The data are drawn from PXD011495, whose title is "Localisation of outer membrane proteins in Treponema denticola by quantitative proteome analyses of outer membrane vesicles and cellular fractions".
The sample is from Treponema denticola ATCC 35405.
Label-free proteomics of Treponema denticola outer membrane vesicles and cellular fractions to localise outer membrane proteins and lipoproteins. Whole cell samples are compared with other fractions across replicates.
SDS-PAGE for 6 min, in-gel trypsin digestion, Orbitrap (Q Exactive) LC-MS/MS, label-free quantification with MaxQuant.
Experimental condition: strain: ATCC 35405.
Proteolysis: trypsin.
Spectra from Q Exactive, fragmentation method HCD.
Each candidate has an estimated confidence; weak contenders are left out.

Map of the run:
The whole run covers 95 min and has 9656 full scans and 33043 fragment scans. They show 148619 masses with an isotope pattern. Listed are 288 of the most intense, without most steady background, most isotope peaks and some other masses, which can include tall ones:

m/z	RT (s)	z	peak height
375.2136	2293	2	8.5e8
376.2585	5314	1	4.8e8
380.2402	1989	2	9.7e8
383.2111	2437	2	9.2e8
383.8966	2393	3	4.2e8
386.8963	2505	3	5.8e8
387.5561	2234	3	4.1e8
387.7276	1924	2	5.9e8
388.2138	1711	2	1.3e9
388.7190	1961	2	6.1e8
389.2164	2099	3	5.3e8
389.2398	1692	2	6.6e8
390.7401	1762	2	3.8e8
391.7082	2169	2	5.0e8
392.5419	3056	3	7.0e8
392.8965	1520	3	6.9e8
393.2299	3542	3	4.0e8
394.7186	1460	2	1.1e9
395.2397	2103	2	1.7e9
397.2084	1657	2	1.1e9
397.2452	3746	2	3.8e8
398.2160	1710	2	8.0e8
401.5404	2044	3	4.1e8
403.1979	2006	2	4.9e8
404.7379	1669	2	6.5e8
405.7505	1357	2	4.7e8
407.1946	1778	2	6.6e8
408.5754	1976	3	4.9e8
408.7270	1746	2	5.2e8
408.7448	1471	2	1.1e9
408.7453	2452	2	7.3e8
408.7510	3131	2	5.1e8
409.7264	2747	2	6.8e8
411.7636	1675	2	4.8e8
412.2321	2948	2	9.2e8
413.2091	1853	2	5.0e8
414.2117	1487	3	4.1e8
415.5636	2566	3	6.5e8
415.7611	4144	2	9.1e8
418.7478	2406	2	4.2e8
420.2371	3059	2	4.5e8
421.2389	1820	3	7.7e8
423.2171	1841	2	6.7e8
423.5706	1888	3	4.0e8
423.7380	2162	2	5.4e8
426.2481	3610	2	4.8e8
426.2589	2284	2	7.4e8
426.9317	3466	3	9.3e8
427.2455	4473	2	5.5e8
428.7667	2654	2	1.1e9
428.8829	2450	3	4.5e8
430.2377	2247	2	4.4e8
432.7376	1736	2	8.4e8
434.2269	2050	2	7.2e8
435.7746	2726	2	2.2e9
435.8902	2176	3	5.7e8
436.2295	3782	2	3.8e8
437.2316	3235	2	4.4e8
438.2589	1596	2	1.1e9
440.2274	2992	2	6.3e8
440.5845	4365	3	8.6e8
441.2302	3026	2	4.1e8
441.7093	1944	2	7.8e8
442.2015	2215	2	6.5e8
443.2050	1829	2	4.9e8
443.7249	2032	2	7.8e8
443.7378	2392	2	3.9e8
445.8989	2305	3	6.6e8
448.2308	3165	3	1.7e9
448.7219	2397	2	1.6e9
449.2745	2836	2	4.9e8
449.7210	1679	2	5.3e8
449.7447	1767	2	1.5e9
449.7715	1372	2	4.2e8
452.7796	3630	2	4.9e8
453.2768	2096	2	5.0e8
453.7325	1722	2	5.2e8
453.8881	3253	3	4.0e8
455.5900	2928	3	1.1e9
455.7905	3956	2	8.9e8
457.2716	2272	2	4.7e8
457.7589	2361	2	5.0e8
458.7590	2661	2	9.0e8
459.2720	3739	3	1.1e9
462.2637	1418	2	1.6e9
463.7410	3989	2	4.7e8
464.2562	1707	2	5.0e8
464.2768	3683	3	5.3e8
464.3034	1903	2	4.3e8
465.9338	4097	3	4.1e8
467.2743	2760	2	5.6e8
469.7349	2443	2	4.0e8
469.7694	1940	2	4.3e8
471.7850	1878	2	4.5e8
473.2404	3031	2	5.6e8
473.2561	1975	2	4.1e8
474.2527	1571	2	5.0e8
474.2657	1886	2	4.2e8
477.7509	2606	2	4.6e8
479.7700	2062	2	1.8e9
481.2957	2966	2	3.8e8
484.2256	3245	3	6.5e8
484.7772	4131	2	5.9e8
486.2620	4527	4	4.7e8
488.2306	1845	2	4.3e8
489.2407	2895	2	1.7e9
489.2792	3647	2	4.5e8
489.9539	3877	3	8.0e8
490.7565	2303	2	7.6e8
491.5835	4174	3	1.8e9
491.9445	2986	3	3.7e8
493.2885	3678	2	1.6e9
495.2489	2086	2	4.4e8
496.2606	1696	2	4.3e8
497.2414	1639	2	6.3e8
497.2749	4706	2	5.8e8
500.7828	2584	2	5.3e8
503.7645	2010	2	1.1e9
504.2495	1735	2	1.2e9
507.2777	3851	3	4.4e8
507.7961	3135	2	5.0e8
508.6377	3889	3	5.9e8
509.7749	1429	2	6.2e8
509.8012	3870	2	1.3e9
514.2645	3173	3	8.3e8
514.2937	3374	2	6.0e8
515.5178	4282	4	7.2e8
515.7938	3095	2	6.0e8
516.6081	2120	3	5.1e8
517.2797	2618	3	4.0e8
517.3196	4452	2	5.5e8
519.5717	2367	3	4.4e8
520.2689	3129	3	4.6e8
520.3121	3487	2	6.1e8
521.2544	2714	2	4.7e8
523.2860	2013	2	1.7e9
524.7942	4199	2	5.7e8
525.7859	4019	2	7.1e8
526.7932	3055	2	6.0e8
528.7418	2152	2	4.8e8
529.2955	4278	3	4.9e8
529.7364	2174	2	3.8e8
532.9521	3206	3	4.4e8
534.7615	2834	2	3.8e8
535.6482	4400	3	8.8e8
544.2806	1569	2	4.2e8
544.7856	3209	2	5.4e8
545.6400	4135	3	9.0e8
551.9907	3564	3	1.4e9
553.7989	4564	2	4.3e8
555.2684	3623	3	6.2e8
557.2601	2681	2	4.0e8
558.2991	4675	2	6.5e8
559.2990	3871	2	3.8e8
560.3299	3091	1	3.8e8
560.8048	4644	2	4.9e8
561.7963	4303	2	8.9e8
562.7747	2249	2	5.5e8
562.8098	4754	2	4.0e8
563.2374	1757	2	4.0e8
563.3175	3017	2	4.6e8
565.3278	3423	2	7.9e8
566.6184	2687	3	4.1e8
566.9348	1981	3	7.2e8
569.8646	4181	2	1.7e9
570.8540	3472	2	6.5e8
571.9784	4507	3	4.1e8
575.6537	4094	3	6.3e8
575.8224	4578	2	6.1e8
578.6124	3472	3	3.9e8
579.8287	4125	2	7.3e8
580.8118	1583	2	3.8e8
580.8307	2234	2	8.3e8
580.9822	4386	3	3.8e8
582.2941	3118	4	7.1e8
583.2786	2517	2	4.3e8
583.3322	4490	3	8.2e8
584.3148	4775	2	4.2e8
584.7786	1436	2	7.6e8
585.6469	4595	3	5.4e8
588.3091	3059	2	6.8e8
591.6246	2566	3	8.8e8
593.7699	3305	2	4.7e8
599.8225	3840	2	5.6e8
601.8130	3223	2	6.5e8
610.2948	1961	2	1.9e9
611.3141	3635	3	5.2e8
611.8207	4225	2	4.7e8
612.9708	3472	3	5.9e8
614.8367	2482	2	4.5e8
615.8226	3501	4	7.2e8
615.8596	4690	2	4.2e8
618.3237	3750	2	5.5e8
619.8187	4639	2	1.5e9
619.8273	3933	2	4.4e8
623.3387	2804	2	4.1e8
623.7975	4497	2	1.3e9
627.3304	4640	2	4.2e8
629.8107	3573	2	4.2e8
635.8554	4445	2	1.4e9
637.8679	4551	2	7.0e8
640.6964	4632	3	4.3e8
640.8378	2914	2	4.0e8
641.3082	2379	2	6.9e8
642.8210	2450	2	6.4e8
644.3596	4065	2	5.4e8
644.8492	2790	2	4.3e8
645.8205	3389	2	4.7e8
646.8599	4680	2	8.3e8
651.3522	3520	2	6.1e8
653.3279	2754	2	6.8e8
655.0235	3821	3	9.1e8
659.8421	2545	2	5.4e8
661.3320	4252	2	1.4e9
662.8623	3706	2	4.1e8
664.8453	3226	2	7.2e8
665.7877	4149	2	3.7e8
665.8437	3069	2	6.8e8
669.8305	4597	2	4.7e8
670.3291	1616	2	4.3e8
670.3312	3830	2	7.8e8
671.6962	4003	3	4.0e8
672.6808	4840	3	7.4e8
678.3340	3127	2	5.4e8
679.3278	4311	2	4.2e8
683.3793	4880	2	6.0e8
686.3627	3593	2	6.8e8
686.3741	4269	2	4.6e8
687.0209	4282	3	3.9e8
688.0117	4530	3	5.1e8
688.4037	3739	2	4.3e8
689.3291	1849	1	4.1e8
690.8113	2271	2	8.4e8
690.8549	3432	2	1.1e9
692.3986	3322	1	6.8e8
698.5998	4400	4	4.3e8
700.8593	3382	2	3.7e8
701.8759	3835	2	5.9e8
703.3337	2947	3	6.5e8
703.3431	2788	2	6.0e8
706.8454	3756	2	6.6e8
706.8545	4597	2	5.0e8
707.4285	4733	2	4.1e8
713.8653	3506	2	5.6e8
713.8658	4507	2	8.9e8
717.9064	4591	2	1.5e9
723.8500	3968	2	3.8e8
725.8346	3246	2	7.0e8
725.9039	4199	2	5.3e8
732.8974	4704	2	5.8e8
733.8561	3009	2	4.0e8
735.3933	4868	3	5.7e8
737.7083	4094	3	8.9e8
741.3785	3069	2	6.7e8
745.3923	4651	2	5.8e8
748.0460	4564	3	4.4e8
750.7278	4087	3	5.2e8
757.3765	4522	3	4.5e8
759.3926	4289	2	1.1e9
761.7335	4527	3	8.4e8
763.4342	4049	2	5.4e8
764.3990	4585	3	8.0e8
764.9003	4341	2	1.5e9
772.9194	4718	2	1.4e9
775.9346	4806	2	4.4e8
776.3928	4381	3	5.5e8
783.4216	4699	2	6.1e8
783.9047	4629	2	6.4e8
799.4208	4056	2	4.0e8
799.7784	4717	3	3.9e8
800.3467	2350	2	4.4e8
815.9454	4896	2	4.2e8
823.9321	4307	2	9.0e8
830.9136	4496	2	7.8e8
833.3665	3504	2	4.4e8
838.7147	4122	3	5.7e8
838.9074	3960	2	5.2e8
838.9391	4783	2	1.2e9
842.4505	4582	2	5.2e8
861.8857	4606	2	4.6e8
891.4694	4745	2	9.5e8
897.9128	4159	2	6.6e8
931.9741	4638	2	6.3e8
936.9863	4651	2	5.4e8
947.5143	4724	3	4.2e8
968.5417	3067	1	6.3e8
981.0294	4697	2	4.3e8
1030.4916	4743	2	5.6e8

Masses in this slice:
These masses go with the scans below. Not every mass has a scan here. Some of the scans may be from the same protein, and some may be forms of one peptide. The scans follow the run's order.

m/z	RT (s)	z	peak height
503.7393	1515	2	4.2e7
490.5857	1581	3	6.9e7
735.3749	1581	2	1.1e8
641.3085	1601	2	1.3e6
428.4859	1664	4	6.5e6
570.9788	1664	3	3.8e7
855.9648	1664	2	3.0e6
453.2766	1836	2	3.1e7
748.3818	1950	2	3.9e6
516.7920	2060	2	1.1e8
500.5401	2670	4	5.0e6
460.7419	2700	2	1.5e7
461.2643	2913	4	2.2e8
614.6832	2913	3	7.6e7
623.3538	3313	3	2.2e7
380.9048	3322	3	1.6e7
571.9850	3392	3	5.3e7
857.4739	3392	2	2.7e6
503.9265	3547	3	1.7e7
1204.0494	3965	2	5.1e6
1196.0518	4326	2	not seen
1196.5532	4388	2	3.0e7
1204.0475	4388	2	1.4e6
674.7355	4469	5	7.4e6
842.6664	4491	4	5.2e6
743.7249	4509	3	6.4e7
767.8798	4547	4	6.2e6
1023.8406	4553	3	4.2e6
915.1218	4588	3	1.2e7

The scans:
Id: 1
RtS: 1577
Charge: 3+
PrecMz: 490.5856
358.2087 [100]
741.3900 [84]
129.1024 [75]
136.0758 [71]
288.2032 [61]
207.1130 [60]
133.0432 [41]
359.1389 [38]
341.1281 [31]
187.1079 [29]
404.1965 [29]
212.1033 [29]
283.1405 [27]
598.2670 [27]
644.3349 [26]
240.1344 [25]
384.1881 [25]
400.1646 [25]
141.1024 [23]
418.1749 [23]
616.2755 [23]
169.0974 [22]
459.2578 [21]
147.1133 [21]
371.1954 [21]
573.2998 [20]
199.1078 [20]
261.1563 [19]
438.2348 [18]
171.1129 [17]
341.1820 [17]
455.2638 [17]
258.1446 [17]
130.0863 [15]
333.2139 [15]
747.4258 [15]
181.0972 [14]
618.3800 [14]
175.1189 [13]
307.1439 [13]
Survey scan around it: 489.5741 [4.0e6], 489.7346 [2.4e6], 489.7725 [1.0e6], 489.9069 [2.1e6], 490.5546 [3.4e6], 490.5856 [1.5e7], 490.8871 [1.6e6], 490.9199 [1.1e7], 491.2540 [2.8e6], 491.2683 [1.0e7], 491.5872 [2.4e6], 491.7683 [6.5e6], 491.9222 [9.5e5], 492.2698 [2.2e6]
Shortlist:
- EKPTC(+57.02)IPANTPNK (prob. 99%)
Protein: Hemin-binding protein B (hbpB, Q73L11)
Peak identities: 147.1133 y1, 261.1563 y2, 358.2087 y3, 459.2578 y4, 573.2998 y5, 644.3349 y6, 741.3900 y7, 371.1954 y7 2+, 258.1446 b2, 616.2755 b5, 129.1024 y1-H2O, 130.0863 y1-NH3, 341.1820 y3-NH3, 240.1344 b2-H2O, 169.0974 b3-H2O 2+, 438.2348 b4-H2O, 598.2670 b5-H2O, 283.1405 internal-PAN, 341.1281 internal-PTC(+57.02)-H2O, 359.1389 internal-PTC(+57.02), 384.1881 internal-PANT, 133.0432 imm(C(cam))

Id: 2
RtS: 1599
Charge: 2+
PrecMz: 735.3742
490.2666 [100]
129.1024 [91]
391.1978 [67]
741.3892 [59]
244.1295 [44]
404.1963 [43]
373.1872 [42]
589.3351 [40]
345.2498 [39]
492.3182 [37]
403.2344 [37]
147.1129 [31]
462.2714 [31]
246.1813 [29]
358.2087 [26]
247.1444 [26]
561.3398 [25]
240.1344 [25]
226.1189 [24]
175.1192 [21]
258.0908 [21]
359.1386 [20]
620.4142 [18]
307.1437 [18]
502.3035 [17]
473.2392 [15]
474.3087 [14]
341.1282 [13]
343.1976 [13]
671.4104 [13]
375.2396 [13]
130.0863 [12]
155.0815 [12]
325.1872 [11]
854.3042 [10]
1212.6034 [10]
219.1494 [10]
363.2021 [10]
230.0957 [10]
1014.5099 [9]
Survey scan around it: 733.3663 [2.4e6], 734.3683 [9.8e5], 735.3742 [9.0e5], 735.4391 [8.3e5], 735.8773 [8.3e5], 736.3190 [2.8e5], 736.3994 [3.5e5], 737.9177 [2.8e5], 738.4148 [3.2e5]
The same neutral mass as scan 1, in a different charge state and at about the same time. Shared peaks include that scan's y1, y3 and y7.
Shortlist:
- EKPTC(+57.02)IPANTPNK (prob. 90%)
Protein: Hemin-binding protein B (hbpB, Q73L11)
Peak identities: 147.1129 y1, 358.2087 y3, 741.3892 y7, 1014.5099 y9, 1212.6034 y11, 129.1024 y1-H2O, 130.0863 y1-NH3, 244.1295 y2-NH3, 240.1344 b2-H2O

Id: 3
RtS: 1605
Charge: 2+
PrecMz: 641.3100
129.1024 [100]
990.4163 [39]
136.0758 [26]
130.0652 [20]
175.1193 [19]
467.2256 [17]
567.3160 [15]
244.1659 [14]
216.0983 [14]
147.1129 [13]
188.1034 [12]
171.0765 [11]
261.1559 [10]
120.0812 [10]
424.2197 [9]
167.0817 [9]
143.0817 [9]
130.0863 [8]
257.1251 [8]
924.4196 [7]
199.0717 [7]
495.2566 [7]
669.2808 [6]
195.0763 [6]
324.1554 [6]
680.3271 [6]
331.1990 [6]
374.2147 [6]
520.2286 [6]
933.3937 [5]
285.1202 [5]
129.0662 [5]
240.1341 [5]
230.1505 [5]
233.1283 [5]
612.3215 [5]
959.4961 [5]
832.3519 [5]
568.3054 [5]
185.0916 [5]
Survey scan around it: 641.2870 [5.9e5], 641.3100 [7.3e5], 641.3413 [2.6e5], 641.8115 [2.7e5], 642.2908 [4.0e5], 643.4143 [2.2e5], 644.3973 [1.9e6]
Shortlist:
- NTSAEVNAAYNK (prob. 99%)
Protein: Hemin-binding protein B (hbpB, Q73L11)
Peak identities: 147.1129 y1, 261.1559 y2, 424.2197 y3, 495.2566 y4, 216.0983 b2, 129.1024 y1-H2O, 130.0863 y1-NH3, 199.0717 b2-NH3, 285.1202 b3-H2O, 188.1034 a2, 257.1251 internal-NAA, 136.0758 imm(Y)

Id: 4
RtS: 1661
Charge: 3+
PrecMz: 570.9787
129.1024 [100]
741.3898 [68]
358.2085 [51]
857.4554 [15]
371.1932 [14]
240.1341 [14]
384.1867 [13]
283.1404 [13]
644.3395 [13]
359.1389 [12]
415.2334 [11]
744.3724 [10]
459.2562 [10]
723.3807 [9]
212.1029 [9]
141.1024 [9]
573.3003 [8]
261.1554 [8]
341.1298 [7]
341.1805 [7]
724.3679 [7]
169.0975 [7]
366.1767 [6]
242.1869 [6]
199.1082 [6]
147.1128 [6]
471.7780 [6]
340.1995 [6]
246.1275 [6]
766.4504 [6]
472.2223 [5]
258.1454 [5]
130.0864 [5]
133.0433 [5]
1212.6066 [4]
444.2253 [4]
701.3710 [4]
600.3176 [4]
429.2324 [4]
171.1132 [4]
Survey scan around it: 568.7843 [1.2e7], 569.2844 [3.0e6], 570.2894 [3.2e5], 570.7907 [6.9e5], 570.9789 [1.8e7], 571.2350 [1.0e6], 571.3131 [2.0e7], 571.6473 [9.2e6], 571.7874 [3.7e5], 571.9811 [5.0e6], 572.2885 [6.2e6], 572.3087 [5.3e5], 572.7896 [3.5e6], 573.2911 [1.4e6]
Compared with scan 1, the neutral mass is about 241.18 Da heavier. The peaks in common include scan 1's y1, y2, y3, y4, y5, y6 and y7. Shifted by that mass: scan 1's b5 to 857.4554 (b7 here).
Shortlist:
- IKEKPTC(+57.02)IPANTPNK (prob. 99%)
Protein: Hemin-binding protein B (hbpB, Q73L11)
Peak identities: 147.1128 y1, 261.1554 y2, 358.2085 y3, 459.2562 y4, 573.3003 y5, 644.3395 y6, 741.3898 y7, 1212.6066 y11, 242.1869 b2, 857.4554 b7, 429.2324 b7 2+, 129.1024 y1-H2O, 130.0864 y1-NH3, 340.1995 y3-H2O, 341.1805 y3-NH3, 723.3807 y7-H2O, 724.3679 y7-NH3, 141.1024 internal-PA-CO, 169.0975 internal-PA, 171.1132 internal-PT-CO, 199.1082 internal-PT, 212.1029 internal-PN, 240.1341 internal-KE-H2O, 258.1454 internal-KE, 283.1404 internal-PAN, 341.1298 internal-PTC(+57.02)-H2O, 359.1389 internal-PTC(+57.02), 384.1867 internal-PANT, 472.2223 internal-PTC(+57.02)I, 133.0433 imm(C(cam))

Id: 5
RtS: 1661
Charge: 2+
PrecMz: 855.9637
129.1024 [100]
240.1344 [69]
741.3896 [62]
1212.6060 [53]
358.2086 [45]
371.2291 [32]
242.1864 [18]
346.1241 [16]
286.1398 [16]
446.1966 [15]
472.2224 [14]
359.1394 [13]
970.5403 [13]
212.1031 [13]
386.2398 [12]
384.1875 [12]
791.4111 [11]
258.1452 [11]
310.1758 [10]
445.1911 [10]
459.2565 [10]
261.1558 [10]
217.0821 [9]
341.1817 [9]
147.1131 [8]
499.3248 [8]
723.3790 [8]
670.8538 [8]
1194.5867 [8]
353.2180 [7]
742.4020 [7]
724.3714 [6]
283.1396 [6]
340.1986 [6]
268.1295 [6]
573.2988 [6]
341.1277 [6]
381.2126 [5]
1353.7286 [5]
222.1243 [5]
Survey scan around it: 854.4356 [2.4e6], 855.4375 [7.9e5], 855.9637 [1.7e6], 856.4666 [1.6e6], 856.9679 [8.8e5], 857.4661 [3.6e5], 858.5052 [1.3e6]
Same neutral mass as scan 4, in a different charge state and at about the same time. Recurring here: scan 4's b2, y1, y2, y3, y4, y5, y7 and y11.
Shortlist:
- IKEKPTC(+57.02)IPANTPNK (prob. 99%)
Protein: Hemin-binding protein B (hbpB, Q73L11)
Peak identities: 147.1131 y1, 261.1558 y2, 358.2086 y3, 459.2565 y4, 573.2988 y5, 741.3896 y7, 1212.6060 y11, 670.8538 y12 2+, 242.1864 b2, 371.2291 b3, 499.3248 b4, 970.5403 b8, 1353.7286 b12, 129.1024 y1-H2O, 340.1986 y3-H2O, 341.1817 y3-NH3, 723.3790 y7-H2O, 1194.5867 y11-H2O, 353.2180 b3-H2O, 212.1031 internal-PN, 240.1344 internal-KE-H2O, 258.1452 internal-KE, 283.1396 internal-PAN, 341.1277 internal-PTC(+57.02)-H2O, 359.1394 internal-PTC(+57.02), 384.1875 internal-PANT, 386.2398 internal-KEK, 472.2224 internal-PTC(+57.02)I

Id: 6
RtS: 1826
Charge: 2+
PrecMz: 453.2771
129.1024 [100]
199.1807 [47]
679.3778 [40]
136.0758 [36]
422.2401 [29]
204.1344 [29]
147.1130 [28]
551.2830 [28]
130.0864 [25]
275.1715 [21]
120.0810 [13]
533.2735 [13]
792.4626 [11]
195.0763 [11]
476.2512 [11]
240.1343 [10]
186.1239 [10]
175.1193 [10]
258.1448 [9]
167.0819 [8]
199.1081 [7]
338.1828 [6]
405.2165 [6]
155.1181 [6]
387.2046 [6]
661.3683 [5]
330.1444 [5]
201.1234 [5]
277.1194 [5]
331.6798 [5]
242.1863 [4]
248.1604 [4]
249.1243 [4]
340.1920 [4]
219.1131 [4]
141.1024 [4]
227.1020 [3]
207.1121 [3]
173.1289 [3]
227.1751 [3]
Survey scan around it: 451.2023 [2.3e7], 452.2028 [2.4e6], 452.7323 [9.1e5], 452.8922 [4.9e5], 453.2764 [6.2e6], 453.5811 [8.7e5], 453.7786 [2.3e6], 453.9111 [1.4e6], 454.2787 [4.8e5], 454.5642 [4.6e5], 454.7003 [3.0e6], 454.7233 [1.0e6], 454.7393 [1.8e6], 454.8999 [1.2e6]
Shortlist:
- IIKEFAGK (prob. 99%)
Protein: Hemin-binding protein B (hbpB, Q73L11)
Peak identities: 147.1130 y1, 204.1344 y2, 275.1715 y3, 422.2401 y4, 551.2830 y5, 679.3778 y6, 340.1920 y6 2+, 792.4626 y7, 227.1751 b2, 129.1024 y1-H2O, 130.0864 y1-NH3, 186.1239 y2-H2O, 258.1448 y3-NH3, 405.2165 y4-NH3, 533.2735 y5-H2O, 661.3683 y6-H2O, 331.6798 y6-NH3 2+, 199.1807 a2, 219.1131 internal-FA, 242.1863 internal-IK, 249.1243 internal-EF-CO, 277.1194 internal-EF, 476.2512 internal-KEFA, 120.0810 imm(F)

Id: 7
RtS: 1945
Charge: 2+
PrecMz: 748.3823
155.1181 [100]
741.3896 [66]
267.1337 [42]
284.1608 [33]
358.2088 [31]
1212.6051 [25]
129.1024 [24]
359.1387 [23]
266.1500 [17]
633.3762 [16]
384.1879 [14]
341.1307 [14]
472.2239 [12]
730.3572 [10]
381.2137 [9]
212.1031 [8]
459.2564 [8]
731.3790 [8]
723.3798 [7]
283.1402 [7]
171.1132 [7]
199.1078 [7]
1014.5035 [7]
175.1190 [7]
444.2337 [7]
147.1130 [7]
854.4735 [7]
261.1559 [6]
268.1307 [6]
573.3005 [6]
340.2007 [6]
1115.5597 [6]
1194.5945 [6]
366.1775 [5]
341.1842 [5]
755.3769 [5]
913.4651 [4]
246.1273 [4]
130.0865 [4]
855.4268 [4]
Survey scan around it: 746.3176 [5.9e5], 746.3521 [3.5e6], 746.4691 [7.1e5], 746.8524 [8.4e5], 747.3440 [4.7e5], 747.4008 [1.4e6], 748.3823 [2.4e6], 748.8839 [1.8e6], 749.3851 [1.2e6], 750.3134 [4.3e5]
Relative to scan 1, the neutral mass is about 26.02 Da heavier. Shared peaks include scan 1's y1, y2, y3, y4, y5 and y7. Shifted by that mass: that scan's b2 to 284.1608.
Shortlist:
- (+26.02)-EKPTC(+57.02)IPANTPNK (prob. 85%)
- anything else (prob. 15%)
Protein: Hemin-binding protein B (hbpB, Q73L11)
Peak identities: 147.1130 y1, 261.1559 y2, 358.2088 y3, 459.2564 y4, 573.3005 y5, 741.3896 y7, 854.4735 y8, 1014.5035 y9, 1115.5597 y10, 1212.6051 y11, 284.1608 b2, 381.2137 b3, 755.3769 b6, 129.1024 y1-H2O, 130.0865 y1-NH3, 340.2007 y3-H2O, 341.1842 y3-NH3, 723.3798 y7-H2O, 1194.5945 y11-H2O, 266.1500 b2-H2O, 267.1337 b2-NH3, 171.1132 internal-PT-CO, 199.1078 internal-PT, 212.1031 internal-PN, 283.1402 internal-PAN, 341.1307 internal-PTC(+57.02)-H2O, 359.1387 internal-PTC(+57.02), 384.1879 internal-PANT, 472.2239 internal-PTC(+57.02)I

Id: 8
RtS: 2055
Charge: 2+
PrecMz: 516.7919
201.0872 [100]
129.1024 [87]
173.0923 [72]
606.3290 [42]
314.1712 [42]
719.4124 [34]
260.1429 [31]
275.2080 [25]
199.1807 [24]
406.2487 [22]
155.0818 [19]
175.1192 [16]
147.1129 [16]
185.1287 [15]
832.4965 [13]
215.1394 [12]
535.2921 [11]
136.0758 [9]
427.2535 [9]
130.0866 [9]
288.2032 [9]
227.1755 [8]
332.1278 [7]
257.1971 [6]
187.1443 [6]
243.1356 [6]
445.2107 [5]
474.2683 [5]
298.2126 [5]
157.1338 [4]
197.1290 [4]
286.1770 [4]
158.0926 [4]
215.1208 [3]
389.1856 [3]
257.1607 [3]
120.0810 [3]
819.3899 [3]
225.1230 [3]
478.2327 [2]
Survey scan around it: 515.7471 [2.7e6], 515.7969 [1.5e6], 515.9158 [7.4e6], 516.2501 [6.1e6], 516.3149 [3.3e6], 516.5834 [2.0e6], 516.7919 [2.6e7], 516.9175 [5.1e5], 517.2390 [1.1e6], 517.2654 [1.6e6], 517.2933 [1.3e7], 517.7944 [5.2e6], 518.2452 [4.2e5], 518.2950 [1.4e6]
Shortlist:
- AEIIAEMKK (prob. 99%)
Protein: Hemin-binding protein B (hbpB, Q73L11)
Peak identities: 147.1129 y1, 275.2080 y2, 406.2487 y3, 535.2921 y4, 606.3290 y5, 719.4124 y6, 832.4965 y7, 201.0872 b2, 314.1712 b3, 427.2535 b4, 129.1024 y1-H2O, 130.0866 y1-NH3, 257.1971 y2-H2O, 173.0923 a2, 286.1770 a3, 157.1338 internal-IA-CO, 185.1287 internal-IA, 199.1807 internal-II-CO, 215.1394 internal-EI-CO, 225.1230 internal-EI-H2O, 227.1755 internal-II, 243.1356 internal-EI, 260.1429 internal-MK, 298.2126 internal-IIA, 332.1278 internal-AEM, 389.1856 internal-EMK, 445.2107 internal-IAEM

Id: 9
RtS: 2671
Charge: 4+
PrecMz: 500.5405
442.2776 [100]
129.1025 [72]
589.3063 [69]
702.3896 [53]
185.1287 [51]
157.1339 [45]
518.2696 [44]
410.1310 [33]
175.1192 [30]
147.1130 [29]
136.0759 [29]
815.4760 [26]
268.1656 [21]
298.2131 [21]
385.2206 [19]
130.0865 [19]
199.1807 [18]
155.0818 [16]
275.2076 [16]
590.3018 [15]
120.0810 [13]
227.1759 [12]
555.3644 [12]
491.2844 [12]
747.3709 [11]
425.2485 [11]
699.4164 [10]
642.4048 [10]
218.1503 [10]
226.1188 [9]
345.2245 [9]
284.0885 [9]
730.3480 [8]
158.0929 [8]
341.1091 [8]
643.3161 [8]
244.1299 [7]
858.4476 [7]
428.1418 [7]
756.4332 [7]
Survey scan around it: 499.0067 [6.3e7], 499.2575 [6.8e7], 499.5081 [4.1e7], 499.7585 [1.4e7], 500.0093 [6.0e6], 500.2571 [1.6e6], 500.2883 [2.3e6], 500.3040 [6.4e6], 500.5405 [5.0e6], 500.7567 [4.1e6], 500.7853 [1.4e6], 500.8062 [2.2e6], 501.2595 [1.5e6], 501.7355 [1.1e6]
Shortlist:
- RTAENASKPGLLAVVTDKK via the M+1 peak (prob. 90%)
Protein: Hemin-binding protein B (hbpB, Q73L11)
Peak identities: 147.1130 y1, 275.2076 y2, 491.2844 y4, 643.3161 b6, 730.3480 b7, 858.4476 b8, 129.1025 y1-H2O, 130.0865 y1-NH3

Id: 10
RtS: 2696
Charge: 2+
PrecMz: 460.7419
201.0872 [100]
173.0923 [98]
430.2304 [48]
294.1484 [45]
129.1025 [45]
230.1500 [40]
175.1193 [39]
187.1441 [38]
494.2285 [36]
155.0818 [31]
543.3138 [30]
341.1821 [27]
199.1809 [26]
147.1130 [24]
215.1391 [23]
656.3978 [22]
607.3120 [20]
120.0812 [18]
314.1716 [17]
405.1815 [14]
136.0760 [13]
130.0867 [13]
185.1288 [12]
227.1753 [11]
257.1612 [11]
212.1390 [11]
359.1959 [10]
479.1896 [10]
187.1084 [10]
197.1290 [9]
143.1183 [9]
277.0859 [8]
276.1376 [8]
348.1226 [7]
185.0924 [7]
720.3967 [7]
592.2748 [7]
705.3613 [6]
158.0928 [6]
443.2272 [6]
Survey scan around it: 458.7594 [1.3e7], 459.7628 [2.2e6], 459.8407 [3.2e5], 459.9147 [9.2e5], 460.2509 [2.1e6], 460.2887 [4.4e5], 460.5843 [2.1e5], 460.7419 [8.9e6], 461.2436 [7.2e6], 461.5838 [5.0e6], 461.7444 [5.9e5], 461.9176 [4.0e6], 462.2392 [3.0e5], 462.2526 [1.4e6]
Compared with scan 8, the neutral mass is about 112.10 Da lighter. Shared peaks include that scan's b2, b3 and y1. Shifted by that mass: that scan's y3 to 294.1484 (y2 here), y5 to 494.2285 (y4 here), y6 to 607.3120 (y5 here), y7 to 720.3967 (y6 here).
Shortlist:
- AEIIAEM(+15.99)K (prob. 99%)
Protein: Hemin-binding protein B (hbpB, Q73L11)
Peak identities: 147.1130 y1, 294.1484 y2, 494.2285 y4, 607.3120 y5, 720.3967 y6, 201.0872 b2, 314.1716 b3, 129.1025 y1-H2O, 130.0867 y1-NH3, 230.1500 y2-CH4SO, 276.1376 y2-H2O, 359.1959 y3-CH4SO, 405.1815 y3-H2O, 430.2304 y4-CH4SO, 543.3138 y5-CH4SO, 656.3978 y6-CH4SO, 173.0923 a2, 185.1288 internal-IA, 199.1809 internal-II-CO, 227.1753 internal-II, 277.0859 internal-EM(+15.99), 348.1226 internal-AEM(+15.99)

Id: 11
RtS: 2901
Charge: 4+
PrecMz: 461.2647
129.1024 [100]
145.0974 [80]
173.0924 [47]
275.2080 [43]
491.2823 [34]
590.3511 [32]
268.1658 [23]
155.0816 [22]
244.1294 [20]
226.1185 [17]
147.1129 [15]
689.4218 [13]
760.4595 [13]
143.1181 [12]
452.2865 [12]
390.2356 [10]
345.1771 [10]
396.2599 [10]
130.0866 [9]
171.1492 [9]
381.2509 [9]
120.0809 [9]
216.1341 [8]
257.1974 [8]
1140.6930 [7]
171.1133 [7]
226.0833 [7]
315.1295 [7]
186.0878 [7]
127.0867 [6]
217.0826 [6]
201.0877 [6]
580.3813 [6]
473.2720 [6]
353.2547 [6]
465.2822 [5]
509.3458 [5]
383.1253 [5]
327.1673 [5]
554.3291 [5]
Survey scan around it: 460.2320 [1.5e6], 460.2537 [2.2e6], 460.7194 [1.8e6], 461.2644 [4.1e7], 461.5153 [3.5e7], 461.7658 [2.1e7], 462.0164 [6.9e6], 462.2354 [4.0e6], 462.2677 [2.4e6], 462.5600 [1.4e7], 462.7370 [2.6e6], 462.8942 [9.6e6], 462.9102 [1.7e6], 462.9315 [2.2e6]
Shortlist:
- TAENASKPGLLAVVTDKK (prob. 99%)
Protein: Hemin-binding protein B (hbpB, Q73L11)
Peak identities: 147.1129 y1, 275.2080 y2, 390.2356 y3, 491.2823 y4, 590.3511 y5, 689.4218 y6, 760.4595 y7, 1140.6930 y11, 173.0924 b2, 129.1024 y1-H2O, 130.0866 y1-NH3, 257.1974 y2-H2O, 473.2720 y4-H2O, 155.0816 b2-H2O, 145.0974 a2, 143.1181 internal-GL-CO, 171.1133 internal-GL, 186.0878 internal-NA, 201.0877 internal-AE, 216.1341 internal-SK, 217.0826 internal-TD, 244.1294 internal-DK, 268.1658 internal-PGL, 315.1295 internal-AEN, 327.1673 internal-TDK-H2O, 345.1771 internal-TDK, 381.2509 internal-PGLL, 396.2599 internal-KPGL, 452.2865 internal-PGLLA

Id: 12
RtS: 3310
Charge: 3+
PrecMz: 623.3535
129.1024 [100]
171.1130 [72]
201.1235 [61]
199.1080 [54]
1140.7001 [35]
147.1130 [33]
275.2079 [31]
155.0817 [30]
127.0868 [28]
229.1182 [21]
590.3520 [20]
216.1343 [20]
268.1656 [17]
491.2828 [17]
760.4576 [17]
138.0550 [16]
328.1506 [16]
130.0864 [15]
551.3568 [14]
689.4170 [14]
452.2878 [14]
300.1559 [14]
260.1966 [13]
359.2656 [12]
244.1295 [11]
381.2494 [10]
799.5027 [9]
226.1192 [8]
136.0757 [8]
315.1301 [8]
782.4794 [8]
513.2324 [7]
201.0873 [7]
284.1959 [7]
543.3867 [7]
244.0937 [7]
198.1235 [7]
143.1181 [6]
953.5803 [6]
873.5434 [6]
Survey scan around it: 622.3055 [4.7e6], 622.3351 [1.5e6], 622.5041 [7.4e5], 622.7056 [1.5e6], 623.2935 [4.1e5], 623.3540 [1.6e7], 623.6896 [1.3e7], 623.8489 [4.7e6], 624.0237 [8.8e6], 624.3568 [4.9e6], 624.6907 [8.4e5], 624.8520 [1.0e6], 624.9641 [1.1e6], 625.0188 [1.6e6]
Against scan 11, the neutral mass is about 26.01 Da heavier. Shared peaks include scan 11's y1, y2, y4, y5, y6, y7 and y11. Moved by the same mass: scan 11's b2 to 199.1080.
Shortlist:
- (+26.02)-TAENASKPGLLAVVTDKK (prob. 85%)
- anything else (prob. 15%)
Protein: Hemin-binding protein B (hbpB, Q73L11)
Peak identities: 147.1130 y1, 275.2079 y2, 491.2828 y4, 590.3520 y5, 689.4170 y6, 760.4576 y7, 873.5434 y8, 1140.7001 y11, 199.1080 b2, 328.1506 b3, 513.2324 b5, 129.1024 y1-H2O, 130.0864 y1-NH3, 171.1130 a2, 300.1559 a3, 127.0868 internal-PG-CO, 155.0817 internal-PG, 198.1235 internal-SK-H2O, 201.0873 internal-AE, 201.1235 internal-VT, 216.1343 internal-SK, 244.0937 internal-EN, 244.1295 internal-DK, 268.1656 internal-PGL, 284.1959 internal-GLL, 315.1301 internal-AEN, 381.2494 internal-PGLL, 452.2878 internal-PGLLA, 551.3568 internal-PGLLAV

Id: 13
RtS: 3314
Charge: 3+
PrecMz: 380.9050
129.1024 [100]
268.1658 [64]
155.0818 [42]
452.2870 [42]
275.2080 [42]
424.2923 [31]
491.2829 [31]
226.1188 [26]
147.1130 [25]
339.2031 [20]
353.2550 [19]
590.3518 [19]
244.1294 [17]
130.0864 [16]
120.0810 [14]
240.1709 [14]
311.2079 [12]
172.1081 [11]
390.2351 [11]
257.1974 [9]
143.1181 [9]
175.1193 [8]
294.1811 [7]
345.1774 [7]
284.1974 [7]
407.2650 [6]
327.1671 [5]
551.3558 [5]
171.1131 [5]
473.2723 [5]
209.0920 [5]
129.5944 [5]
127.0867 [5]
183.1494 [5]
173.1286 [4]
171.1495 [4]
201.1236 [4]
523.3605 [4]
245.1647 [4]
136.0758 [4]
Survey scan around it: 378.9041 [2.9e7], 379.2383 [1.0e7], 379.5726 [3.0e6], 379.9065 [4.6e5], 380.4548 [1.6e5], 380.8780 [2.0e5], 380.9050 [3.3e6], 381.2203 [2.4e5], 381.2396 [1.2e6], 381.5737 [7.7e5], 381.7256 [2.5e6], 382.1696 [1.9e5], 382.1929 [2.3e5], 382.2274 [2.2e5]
Relative to scan 11, this peptide measures about 701.34 Da lighter. The peaks in common include scan 11's y1, y2, y3, y4 and y5.
Shortlist:
- PGLLAVVTDKK (prob. 98%)
Protein: Hemin-binding protein B (hbpB, Q73L11)
Peak identities: 147.1130 y1, 275.2080 y2, 390.2351 y3, 491.2829 y4, 590.3518 y5, 155.0818 b2, 268.1658 b3, 452.2870 b5, 551.3558 b6, 129.1024 y1-H2O, 130.0864 y1-NH3, 257.1974 y2-H2O, 129.5944 y2-NH3 2+, 473.2723 y4-H2O, 127.0867 a2, 240.1709 a3, 424.2923 a5, 523.3605 a6, 143.1181 internal-GL-CO, 171.1131 internal-GL, 173.1286 internal-VT-CO, 201.1236 internal-VT, 244.1294 internal-DK, 284.1974 internal-GLL, 327.1671 internal-TDK-H2O, 345.1774 internal-TDK

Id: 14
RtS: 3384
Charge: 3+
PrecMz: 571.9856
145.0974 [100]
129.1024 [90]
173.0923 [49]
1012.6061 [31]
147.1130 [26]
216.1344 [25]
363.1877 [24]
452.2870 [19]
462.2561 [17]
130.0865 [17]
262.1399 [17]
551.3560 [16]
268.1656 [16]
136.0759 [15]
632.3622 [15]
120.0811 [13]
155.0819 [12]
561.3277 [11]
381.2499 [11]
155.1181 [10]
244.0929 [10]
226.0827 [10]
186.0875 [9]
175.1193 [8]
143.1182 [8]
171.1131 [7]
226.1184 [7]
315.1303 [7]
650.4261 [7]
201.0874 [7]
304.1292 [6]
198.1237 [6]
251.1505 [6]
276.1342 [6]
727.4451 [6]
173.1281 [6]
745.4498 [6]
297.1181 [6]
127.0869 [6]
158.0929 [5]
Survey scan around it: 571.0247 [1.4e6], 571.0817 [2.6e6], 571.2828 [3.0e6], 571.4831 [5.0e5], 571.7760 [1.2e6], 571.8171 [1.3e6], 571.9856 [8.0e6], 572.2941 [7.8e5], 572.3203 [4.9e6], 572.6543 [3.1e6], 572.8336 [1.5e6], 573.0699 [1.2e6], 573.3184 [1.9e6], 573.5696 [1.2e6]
Compared with scan 11, this peptide measures about 128.09 Da lighter. The peaks in common include that scan's b2 and y1. Shifted by that mass: that scan's y3 to 262.1399 (y2 here), y4 to 363.1877 (y3 here), y5 to 462.2561 (y4 here), y6 to 561.3277 (y5 here), y7 to 632.3622 (y6 here).
Shortlist:
- TAENASKPGLLAVVTDK (prob. 99%)
Protein: Hemin-binding protein B (hbpB, Q73L11)
Peak identities: 147.1130 y1, 262.1399 y2, 363.1877 y3, 462.2561 y4, 561.3277 y5, 632.3622 y6, 745.4498 y7, 1012.6061 y10, 173.0923 b2, 129.1024 y1-H2O, 130.0865 y1-NH3, 155.0819 b2-H2O, 145.0974 a2, 143.1182 internal-GL-CO, 158.0929 internal-NA-CO, 171.1131 internal-GL, 186.0875 internal-NA, 198.1237 internal-SK-H2O, 201.0874 internal-AE, 216.1344 internal-SK, 226.0827 internal-EN-H2O, 244.0929 internal-EN, 268.1656 internal-PGL, 297.1181 internal-AEN-H2O, 315.1303 internal-AEN, 381.2499 internal-PGLL, 452.2870 internal-PGLLA, 551.3560 internal-PGLLAV

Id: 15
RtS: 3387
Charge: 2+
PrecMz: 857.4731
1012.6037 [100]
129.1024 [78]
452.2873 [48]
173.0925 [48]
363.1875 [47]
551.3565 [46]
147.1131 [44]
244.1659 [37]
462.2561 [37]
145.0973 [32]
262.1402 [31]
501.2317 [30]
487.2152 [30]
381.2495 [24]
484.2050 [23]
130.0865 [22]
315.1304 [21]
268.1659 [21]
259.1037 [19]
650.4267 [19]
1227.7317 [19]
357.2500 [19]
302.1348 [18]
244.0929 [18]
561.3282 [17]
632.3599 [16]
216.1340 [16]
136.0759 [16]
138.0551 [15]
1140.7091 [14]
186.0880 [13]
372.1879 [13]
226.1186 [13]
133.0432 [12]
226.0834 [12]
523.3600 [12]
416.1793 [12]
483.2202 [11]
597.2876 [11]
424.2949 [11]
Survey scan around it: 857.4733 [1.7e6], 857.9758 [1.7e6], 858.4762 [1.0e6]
Same neutral mass as scan 14, at another charge and at about the same time. Recurring here: that scan's b2, y1, y2, y3, y4, y5, y6 and y10.
Shortlist:
- TAENASKPGLLAVVTDK (prob. 99%)
Protein: Hemin-binding protein B (hbpB, Q73L11)
Peak identities: 147.1131 y1, 262.1402 y2, 363.1875 y3, 462.2561 y4, 561.3282 y5, 632.3599 y6, 1012.6037 y10, 1140.7091 y11, 1227.7317 y12, 173.0925 b2, 302.1348 b3, 416.1793 b4, 487.2152 b5, 129.1024 y1-H2O, 130.0865 y1-NH3, 145.0973 a2, 186.0880 internal-NA, 216.1340 internal-SK, 226.0834 internal-EN-H2O, 244.0929 internal-EN, 268.1659 internal-PGL, 315.1304 internal-AEN, 381.2495 internal-PGLL, 452.2873 internal-PGLLA, 551.3565 internal-PGLLAV

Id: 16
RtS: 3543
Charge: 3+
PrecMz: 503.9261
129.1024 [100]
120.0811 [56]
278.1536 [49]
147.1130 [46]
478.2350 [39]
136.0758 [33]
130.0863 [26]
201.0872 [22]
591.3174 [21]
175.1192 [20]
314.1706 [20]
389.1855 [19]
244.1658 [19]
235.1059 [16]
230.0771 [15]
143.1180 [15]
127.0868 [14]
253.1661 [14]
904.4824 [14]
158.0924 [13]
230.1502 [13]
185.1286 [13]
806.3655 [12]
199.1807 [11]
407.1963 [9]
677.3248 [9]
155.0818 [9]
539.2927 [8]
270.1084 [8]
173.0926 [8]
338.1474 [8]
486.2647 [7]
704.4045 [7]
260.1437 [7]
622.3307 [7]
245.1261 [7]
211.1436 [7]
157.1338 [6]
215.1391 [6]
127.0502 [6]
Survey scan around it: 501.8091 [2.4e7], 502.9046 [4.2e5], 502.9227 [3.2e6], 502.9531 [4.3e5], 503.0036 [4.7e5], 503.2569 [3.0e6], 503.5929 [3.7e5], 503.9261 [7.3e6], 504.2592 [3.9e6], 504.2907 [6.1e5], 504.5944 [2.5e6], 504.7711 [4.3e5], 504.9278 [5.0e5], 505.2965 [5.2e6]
Shortlist:
- GGDFTKAEIIAEMK (prob. 99%)
Protein: Hemin-binding protein B (hbpB, Q73L11)
Peak identities: 147.1130 y1, 278.1536 y2, 407.1963 y3, 478.2350 y4, 591.3174 y5, 704.4045 y6, 904.4824 y8, 230.0771 b3, 677.3248 b7, 806.3655 b8, 129.1024 y1-H2O, 130.0863 y1-NH3, 260.1437 y2-H2O, 389.1855 y3-H2O, 157.1338 internal-IA-CO, 173.0926 internal-AE-CO, 185.1286 internal-IA, 201.0872 internal-AE, 230.1502 internal-TK, 314.1706 internal-AEI, 120.0811 imm(F)

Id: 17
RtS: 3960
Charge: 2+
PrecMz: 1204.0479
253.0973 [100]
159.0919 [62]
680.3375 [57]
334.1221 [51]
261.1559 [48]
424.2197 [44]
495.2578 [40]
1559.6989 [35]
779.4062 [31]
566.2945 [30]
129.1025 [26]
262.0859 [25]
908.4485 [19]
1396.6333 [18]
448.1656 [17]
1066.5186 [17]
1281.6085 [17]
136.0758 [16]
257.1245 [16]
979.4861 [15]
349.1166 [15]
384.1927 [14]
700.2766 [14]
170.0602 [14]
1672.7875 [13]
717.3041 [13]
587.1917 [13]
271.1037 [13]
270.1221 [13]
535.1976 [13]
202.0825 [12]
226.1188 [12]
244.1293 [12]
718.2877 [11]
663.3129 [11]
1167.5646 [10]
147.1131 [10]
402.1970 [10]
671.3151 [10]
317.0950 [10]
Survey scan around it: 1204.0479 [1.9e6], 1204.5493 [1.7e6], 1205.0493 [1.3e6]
Relative to scan 3, this peptide measures about 1125.48 Da heavier. The peaks in common include that scan's y1, y2, y3 and y4.
Shortlist:
- WM(+15.99)NSSLIYDNTSAEVNAAYNK (prob. 99%)
Protein: Hemin-binding protein B (hbpB, Q73L11)
Peak identities: 147.1131 y1, 261.1559 y2, 424.2197 y3, 495.2578 y4, 566.2945 y5, 680.3375 y6, 779.4062 y7, 908.4485 y8, 979.4861 y9, 1066.5186 y10, 1167.5646 y11, 1281.6085 y12, 1396.6333 y13, 1559.6989 y14, 1672.7875 y15, 334.1221 b2, 448.1656 b3, 535.1976 b4, 129.1025 y1-H2O, 244.1293 y2-NH3, 663.3129 y6-NH3, 270.1221 b2-CH4SO, 671.3151 b6-CH4SO, 717.3041 b6-H2O, 718.2877 b6-NH3, 202.0825 internal-NS, 257.1245 internal-NAA, 262.0859 internal-M(+15.99)N, 349.1166 internal-M(+15.99)NS, 402.1970 internal-NSSL, 136.0758 imm(Y), 159.0919 imm(W)

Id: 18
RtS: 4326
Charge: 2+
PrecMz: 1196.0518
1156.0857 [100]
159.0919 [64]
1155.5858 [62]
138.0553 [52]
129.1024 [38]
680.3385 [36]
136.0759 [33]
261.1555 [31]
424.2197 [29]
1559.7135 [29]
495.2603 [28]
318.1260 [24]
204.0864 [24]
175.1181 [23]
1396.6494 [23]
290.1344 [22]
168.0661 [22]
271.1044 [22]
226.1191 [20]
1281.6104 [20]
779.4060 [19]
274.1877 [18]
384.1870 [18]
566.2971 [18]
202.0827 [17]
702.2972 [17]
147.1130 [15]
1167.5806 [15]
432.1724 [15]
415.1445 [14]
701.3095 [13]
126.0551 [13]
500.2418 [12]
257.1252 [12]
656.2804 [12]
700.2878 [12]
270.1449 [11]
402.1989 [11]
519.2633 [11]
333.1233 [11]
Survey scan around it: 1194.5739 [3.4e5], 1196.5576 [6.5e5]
Relative to scan 17, this peptide measures about 15.99 Da lighter. The peaks in common include scan 17's y4, y5, y6, y7, y11, y12, y13 and y14. Shifted by that mass: that scan's b2 to 318.1260, b3 to 432.1724.
Shortlist:
- WMNSSLIYDNTSAEVNAAYNK (prob. 99%)
Protein: Hemin-binding protein B (hbpB, Q73L11)
Peak identities: 147.1130 y1, 261.1555 y2, 424.2197 y3, 495.2603 y4, 566.2971 y5, 680.3385 y6, 779.4060 y7, 1167.5806 y11, 1281.6104 y12, 1396.6494 y13, 1559.7135 y14, 318.1260 b2, 432.1724 b3, 129.1024 y1-H2O, 415.1445 b3-NH3, 701.3095 b6-H2O, 702.2972 b6-NH3, 290.1344 a2, 202.0827 internal-NS, 257.1252 internal-NAA, 333.1233 internal-MNS, 402.1989 internal-NSSL, 136.0759 imm(Y), 159.0919 imm(W)

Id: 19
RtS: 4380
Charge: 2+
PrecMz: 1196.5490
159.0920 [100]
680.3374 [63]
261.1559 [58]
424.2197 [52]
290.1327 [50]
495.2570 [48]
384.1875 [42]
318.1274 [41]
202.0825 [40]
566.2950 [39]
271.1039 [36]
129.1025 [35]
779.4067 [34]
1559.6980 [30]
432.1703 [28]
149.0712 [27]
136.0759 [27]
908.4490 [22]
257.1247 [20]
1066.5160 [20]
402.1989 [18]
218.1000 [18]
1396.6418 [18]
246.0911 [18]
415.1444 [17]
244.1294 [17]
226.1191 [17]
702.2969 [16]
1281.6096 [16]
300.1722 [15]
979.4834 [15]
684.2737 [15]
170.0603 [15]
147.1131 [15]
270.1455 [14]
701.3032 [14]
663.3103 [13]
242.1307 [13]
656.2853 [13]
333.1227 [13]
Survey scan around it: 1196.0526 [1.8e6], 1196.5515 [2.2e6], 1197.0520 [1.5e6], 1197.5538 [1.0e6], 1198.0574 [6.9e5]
Shortlist:
- WMNSSLIYDNTSAEVNAAYNK via the M+1 peak (prob. 99%)
Protein: Hemin-binding protein B (hbpB, Q73L11)
Peak identities: 147.1131 y1, 261.1559 y2, 424.2197 y3, 495.2570 y4, 566.2950 y5, 680.3374 y6, 779.4067 y7, 908.4490 y8, 979.4834 y9, 1066.5160 y10, 1281.6096 y12, 1396.6418 y13, 1559.6980 y14, 318.1274 b2, 432.1703 b3, 129.1025 y1-H2O, 244.1294 y2-NH3, 663.3103 y6-NH3, 415.1444 b3-NH3, 701.3032 b6-H2O, 702.2969 b6-NH3, 290.1327 a2, 202.0825 internal-NS, 246.0911 internal-MN, 257.1247 internal-NAA, 333.1227 internal-MNS, 402.1989 internal-NSSL, 136.0759 imm(Y), 159.0920 imm(W)

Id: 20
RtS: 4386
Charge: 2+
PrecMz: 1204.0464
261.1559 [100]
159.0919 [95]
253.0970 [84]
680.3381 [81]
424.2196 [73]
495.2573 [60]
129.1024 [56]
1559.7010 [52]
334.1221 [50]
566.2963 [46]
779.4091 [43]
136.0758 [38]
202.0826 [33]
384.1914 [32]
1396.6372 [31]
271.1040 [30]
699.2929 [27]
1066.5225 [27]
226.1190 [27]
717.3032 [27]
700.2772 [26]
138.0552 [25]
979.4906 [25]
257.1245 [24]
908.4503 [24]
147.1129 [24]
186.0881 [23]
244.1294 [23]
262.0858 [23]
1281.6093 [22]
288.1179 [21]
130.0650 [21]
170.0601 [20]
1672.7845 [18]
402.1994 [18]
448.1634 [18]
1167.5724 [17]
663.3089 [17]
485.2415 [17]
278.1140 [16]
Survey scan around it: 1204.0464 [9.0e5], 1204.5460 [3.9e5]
The same precursor as scan 17, but 7 min later. The peaks in common include scan 17's y8, y9, y10, y11, y12, y13, y14 and y15.
Shortlist:
- WM(+15.99)NSSLIYDNTSAEVNAAYNK (prob. 99%)
Protein: Hemin-binding protein B (hbpB, Q73L11)
Peak identities: 147.1129 y1, 261.1559 y2, 424.2196 y3, 495.2573 y4, 566.2963 y5, 680.3381 y6, 779.4091 y7, 908.4503 y8, 979.4906 y9, 1066.5225 y10, 1167.5724 y11, 1281.6093 y12, 1396.6372 y13, 1559.7010 y14, 1672.7845 y15, 334.1221 b2, 448.1634 b3, 129.1024 y1-H2O, 244.1294 y2-NH3, 663.3089 y6-NH3, 717.3032 b6-H2O, 186.0881 internal-NA, 202.0826 internal-NS, 257.1245 internal-NAA, 262.0858 internal-M(+15.99)N, 278.1140 internal-YN, 288.1179 internal-SAE, 402.1994 internal-NSSL, 136.0758 imm(Y), 159.0919 imm(W)

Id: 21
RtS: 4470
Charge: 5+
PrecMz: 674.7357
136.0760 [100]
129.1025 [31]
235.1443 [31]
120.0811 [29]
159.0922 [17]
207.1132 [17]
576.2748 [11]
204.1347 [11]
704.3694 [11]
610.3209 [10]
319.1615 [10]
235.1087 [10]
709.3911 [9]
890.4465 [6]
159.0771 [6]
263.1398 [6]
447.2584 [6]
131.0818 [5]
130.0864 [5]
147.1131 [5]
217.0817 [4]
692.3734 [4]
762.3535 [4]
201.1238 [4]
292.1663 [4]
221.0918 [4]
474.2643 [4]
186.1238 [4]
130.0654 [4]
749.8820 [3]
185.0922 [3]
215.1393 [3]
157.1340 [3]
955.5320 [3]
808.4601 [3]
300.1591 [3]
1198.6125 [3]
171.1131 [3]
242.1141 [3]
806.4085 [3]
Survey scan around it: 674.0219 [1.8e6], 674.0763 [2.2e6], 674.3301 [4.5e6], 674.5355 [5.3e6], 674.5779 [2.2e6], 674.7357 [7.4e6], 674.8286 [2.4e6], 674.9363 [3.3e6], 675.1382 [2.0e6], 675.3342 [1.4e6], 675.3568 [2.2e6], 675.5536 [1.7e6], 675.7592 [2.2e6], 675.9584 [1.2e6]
Shortlist:
- VYGTTDLYTHIEFVTEDGKNEFVVYKDGK via the M+2 peak (prob. 90%)
Protein: Hemin-binding protein B (hbpB, Q73L11)
Peak identities: 147.1131 y1, 204.1347 y2, 319.1615 y3, 447.2584 y4, 610.3209 y5, 709.3911 y6, 808.4601 y7, 955.5320 y8, 1198.6125 y10, 692.3734 y12 2+, 749.8820 y13 2+, 263.1398 b2, 576.2748 b10 2+, 129.1025 y1-H2O, 130.0864 y1-NH3, 186.1238 y2-H2O, 235.1443 a2, 292.1663 a3, 131.0818 internal-GT-CO, 159.0771 internal-GT, 201.1238 internal-VT, 217.0817 internal-TD, 221.0918 internal-YG, 120.0811 imm(F), 136.0760 imm(Y)

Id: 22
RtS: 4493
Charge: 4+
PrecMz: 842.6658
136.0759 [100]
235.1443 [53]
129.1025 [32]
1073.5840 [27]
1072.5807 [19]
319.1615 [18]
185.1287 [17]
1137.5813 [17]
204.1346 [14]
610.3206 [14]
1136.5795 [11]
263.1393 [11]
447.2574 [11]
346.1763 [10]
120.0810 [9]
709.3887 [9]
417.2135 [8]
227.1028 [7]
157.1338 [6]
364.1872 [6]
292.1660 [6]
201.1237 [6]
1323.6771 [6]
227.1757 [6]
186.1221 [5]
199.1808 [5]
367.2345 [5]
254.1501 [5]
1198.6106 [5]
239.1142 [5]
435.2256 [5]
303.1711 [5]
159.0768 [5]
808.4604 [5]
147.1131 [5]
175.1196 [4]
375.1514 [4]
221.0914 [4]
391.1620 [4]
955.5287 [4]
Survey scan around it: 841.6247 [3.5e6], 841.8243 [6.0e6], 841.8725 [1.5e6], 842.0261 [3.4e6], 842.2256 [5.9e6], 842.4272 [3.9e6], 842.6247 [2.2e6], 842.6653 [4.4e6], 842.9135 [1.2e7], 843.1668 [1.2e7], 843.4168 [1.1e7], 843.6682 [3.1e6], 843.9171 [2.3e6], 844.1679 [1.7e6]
Shortlist:
- VYGTTDLYTHIEFVTEDGKNEFVVYKDGK (prob. 90%)
Protein: Hemin-binding protein B (hbpB, Q73L11)
Peak identities: 147.1131 y1, 204.1346 y2, 319.1615 y3, 447.2574 y4, 610.3206 y5, 709.3887 y6, 808.4604 y7, 955.5287 y8, 1198.6106 y10, 263.1393 b2, 129.1025 y1-H2O, 186.1221 y2-H2O, 235.1443 a2, 292.1660 a3, 159.0768 internal-GT, 201.1237 internal-VT, 221.0914 internal-YG, 239.1142 internal-TH, 375.1514 internal-GTTD, 391.1620 internal-NEF, 120.0810 imm(F), 136.0759 imm(Y)

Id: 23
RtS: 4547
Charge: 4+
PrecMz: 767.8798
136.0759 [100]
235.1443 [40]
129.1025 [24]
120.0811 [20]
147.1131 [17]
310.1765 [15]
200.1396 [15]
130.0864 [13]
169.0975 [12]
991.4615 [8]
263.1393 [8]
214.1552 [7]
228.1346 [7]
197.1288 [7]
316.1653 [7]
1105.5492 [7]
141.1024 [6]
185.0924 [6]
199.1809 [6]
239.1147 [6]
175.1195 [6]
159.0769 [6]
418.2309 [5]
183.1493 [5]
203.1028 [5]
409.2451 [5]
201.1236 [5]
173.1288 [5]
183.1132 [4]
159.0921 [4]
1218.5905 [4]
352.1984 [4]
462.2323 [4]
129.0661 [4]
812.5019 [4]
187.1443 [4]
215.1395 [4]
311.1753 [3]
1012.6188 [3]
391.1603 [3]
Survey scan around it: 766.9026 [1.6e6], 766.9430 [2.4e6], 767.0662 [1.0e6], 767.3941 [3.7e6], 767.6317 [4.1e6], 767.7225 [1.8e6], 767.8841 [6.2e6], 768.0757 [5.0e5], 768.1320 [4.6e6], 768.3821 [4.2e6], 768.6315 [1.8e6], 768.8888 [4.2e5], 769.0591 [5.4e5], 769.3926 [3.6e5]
Shortlist:
- VYGTTDLYTHIEFVTEDGKNEFVVYK via the M+1 peak (prob. 55%)
- anything else (prob. 45%)
Protein: Hemin-binding protein B (hbpB, Q73L11), if the peptide is right
Peak identities: 147.1131 y1, 310.1765 y2, 409.2451 y3, 263.1393 b2, 129.1025 y1-H2O, 130.0864 y1-NH3, 235.1443 a2, 159.0769 internal-GT, 173.1288 internal-VT-CO, 183.1132 internal-VT-H2O, 185.0924 internal-TT-H2O, 201.1236 internal-VT, 203.1028 internal-TT, 239.1147 internal-TH, 352.1984 internal-THI, 391.1603 internal-NEF, 120.0811 imm(F), 136.0759 imm(Y)

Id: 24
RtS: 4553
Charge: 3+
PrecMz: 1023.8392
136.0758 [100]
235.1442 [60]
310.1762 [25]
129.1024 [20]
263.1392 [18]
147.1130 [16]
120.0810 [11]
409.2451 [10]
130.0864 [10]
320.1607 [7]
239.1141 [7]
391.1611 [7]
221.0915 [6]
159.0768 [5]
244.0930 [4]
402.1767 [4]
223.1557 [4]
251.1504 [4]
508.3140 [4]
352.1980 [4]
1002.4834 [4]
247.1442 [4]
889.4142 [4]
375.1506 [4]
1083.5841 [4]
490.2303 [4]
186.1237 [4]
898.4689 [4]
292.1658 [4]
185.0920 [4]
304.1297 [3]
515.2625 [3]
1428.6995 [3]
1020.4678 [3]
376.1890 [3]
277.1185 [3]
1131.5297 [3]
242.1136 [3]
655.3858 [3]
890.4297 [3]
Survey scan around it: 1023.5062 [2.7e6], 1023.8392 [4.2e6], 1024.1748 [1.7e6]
Shortlist:
- VYGTTDLYTHIEFVTEDGKNEFVVYK via the M+2 peak (prob. 90%)
Protein: Hemin-binding protein B (hbpB, Q73L11)
Peak identities: 147.1130 y1, 310.1762 y2, 409.2451 y3, 508.3140 y4, 655.3858 y5, 898.4689 y7, 1083.5841 y9, 1428.6995 y12, 263.1392 b2, 320.1607 b3, 129.1024 y1-H2O, 130.0864 y1-NH3, 235.1442 a2, 292.1658 a3, 159.0768 internal-GT, 186.1237 internal-GK, 221.0915 internal-YG, 223.1557 internal-HI-CO, 239.1141 internal-TH, 244.0930 internal-NE, 247.1442 internal-FV, 251.1504 internal-HI, 277.1185 internal-EF, 352.1980 internal-THI, 375.1506 internal-GTTD, 376.1890 internal-EFV, 391.1611 internal-NEF, 402.1767 internal-YTH, 490.2303 internal-NEFV, 515.2625 internal-LYTH, 120.0810 imm(F), 136.0758 imm(Y)

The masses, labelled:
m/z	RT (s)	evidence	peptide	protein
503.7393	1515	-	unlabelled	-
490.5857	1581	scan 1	EKPTC(+57.02)IPANTPNK	hbpB
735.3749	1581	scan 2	EKPTC(+57.02)IPANTPNK	hbpB
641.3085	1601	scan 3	NTSAEVNAAYNK	hbpB
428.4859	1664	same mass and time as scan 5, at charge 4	IKEKPTC(+57.02)IPANTPNK	hbpB
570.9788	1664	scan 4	IKEKPTC(+57.02)IPANTPNK	hbpB
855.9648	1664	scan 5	IKEKPTC(+57.02)IPANTPNK	hbpB
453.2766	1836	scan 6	IIKEFAGK	hbpB
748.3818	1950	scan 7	(+26.02)-EKPTC(+57.02)IPANTPNK	hbpB
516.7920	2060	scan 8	AEIIAEMKK	hbpB
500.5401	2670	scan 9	RTAENASKPGLLAVVTDKK via the M+1 peak	hbpB
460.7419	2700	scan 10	AEIIAEM(+15.99)K	hbpB
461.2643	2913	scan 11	TAENASKPGLLAVVTDKK	hbpB
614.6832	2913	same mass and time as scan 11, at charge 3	TAENASKPGLLAVVTDKK	hbpB
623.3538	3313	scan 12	(+26.02)-TAENASKPGLLAVVTDKK	hbpB
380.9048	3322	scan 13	PGLLAVVTDKK	hbpB
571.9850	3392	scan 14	TAENASKPGLLAVVTDK	hbpB
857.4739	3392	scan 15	TAENASKPGLLAVVTDK	hbpB
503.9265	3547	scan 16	GGDFTKAEIIAEMK	hbpB
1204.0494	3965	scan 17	WM(+15.99)NSSLIYDNTSAEVNAAYNK	hbpB
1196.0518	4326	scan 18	WMNSSLIYDNTSAEVNAAYNK	hbpB
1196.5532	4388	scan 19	WMNSSLIYDNTSAEVNAAYNK via the M+1 peak	hbpB
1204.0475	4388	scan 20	WM(+15.99)NSSLIYDNTSAEVNAAYNK	hbpB
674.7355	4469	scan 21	VYGTTDLYTHIEFVTEDGKNEFVVYKDGK via the M+2 peak	hbpB
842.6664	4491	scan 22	VYGTTDLYTHIEFVTEDGKNEFVVYKDGK	hbpB
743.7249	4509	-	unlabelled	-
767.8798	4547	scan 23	VYGTTDLYTHIEFVTEDGKNEFVVYK via the M+1 peak (uncertain)	hbpB, if the peptide is right
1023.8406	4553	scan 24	VYGTTDLYTHIEFVTEDGKNEFVVYK via the M+2 peak	hbpB
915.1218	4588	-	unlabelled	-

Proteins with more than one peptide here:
- Scans 1, 2, 3, 4, 5, 6, 7, 8, 9, 10, 11, 12, 13, 14, 15, 16, 17, 18, 19, 20, 21, 22 and 24: 14 peptides of Hemin-binding protein B (hbpB, Q73L11). These scans cover residues 233-261, 265-308, 317-335 and 369-383 of its 403 residues. Scan 23 may belong here too.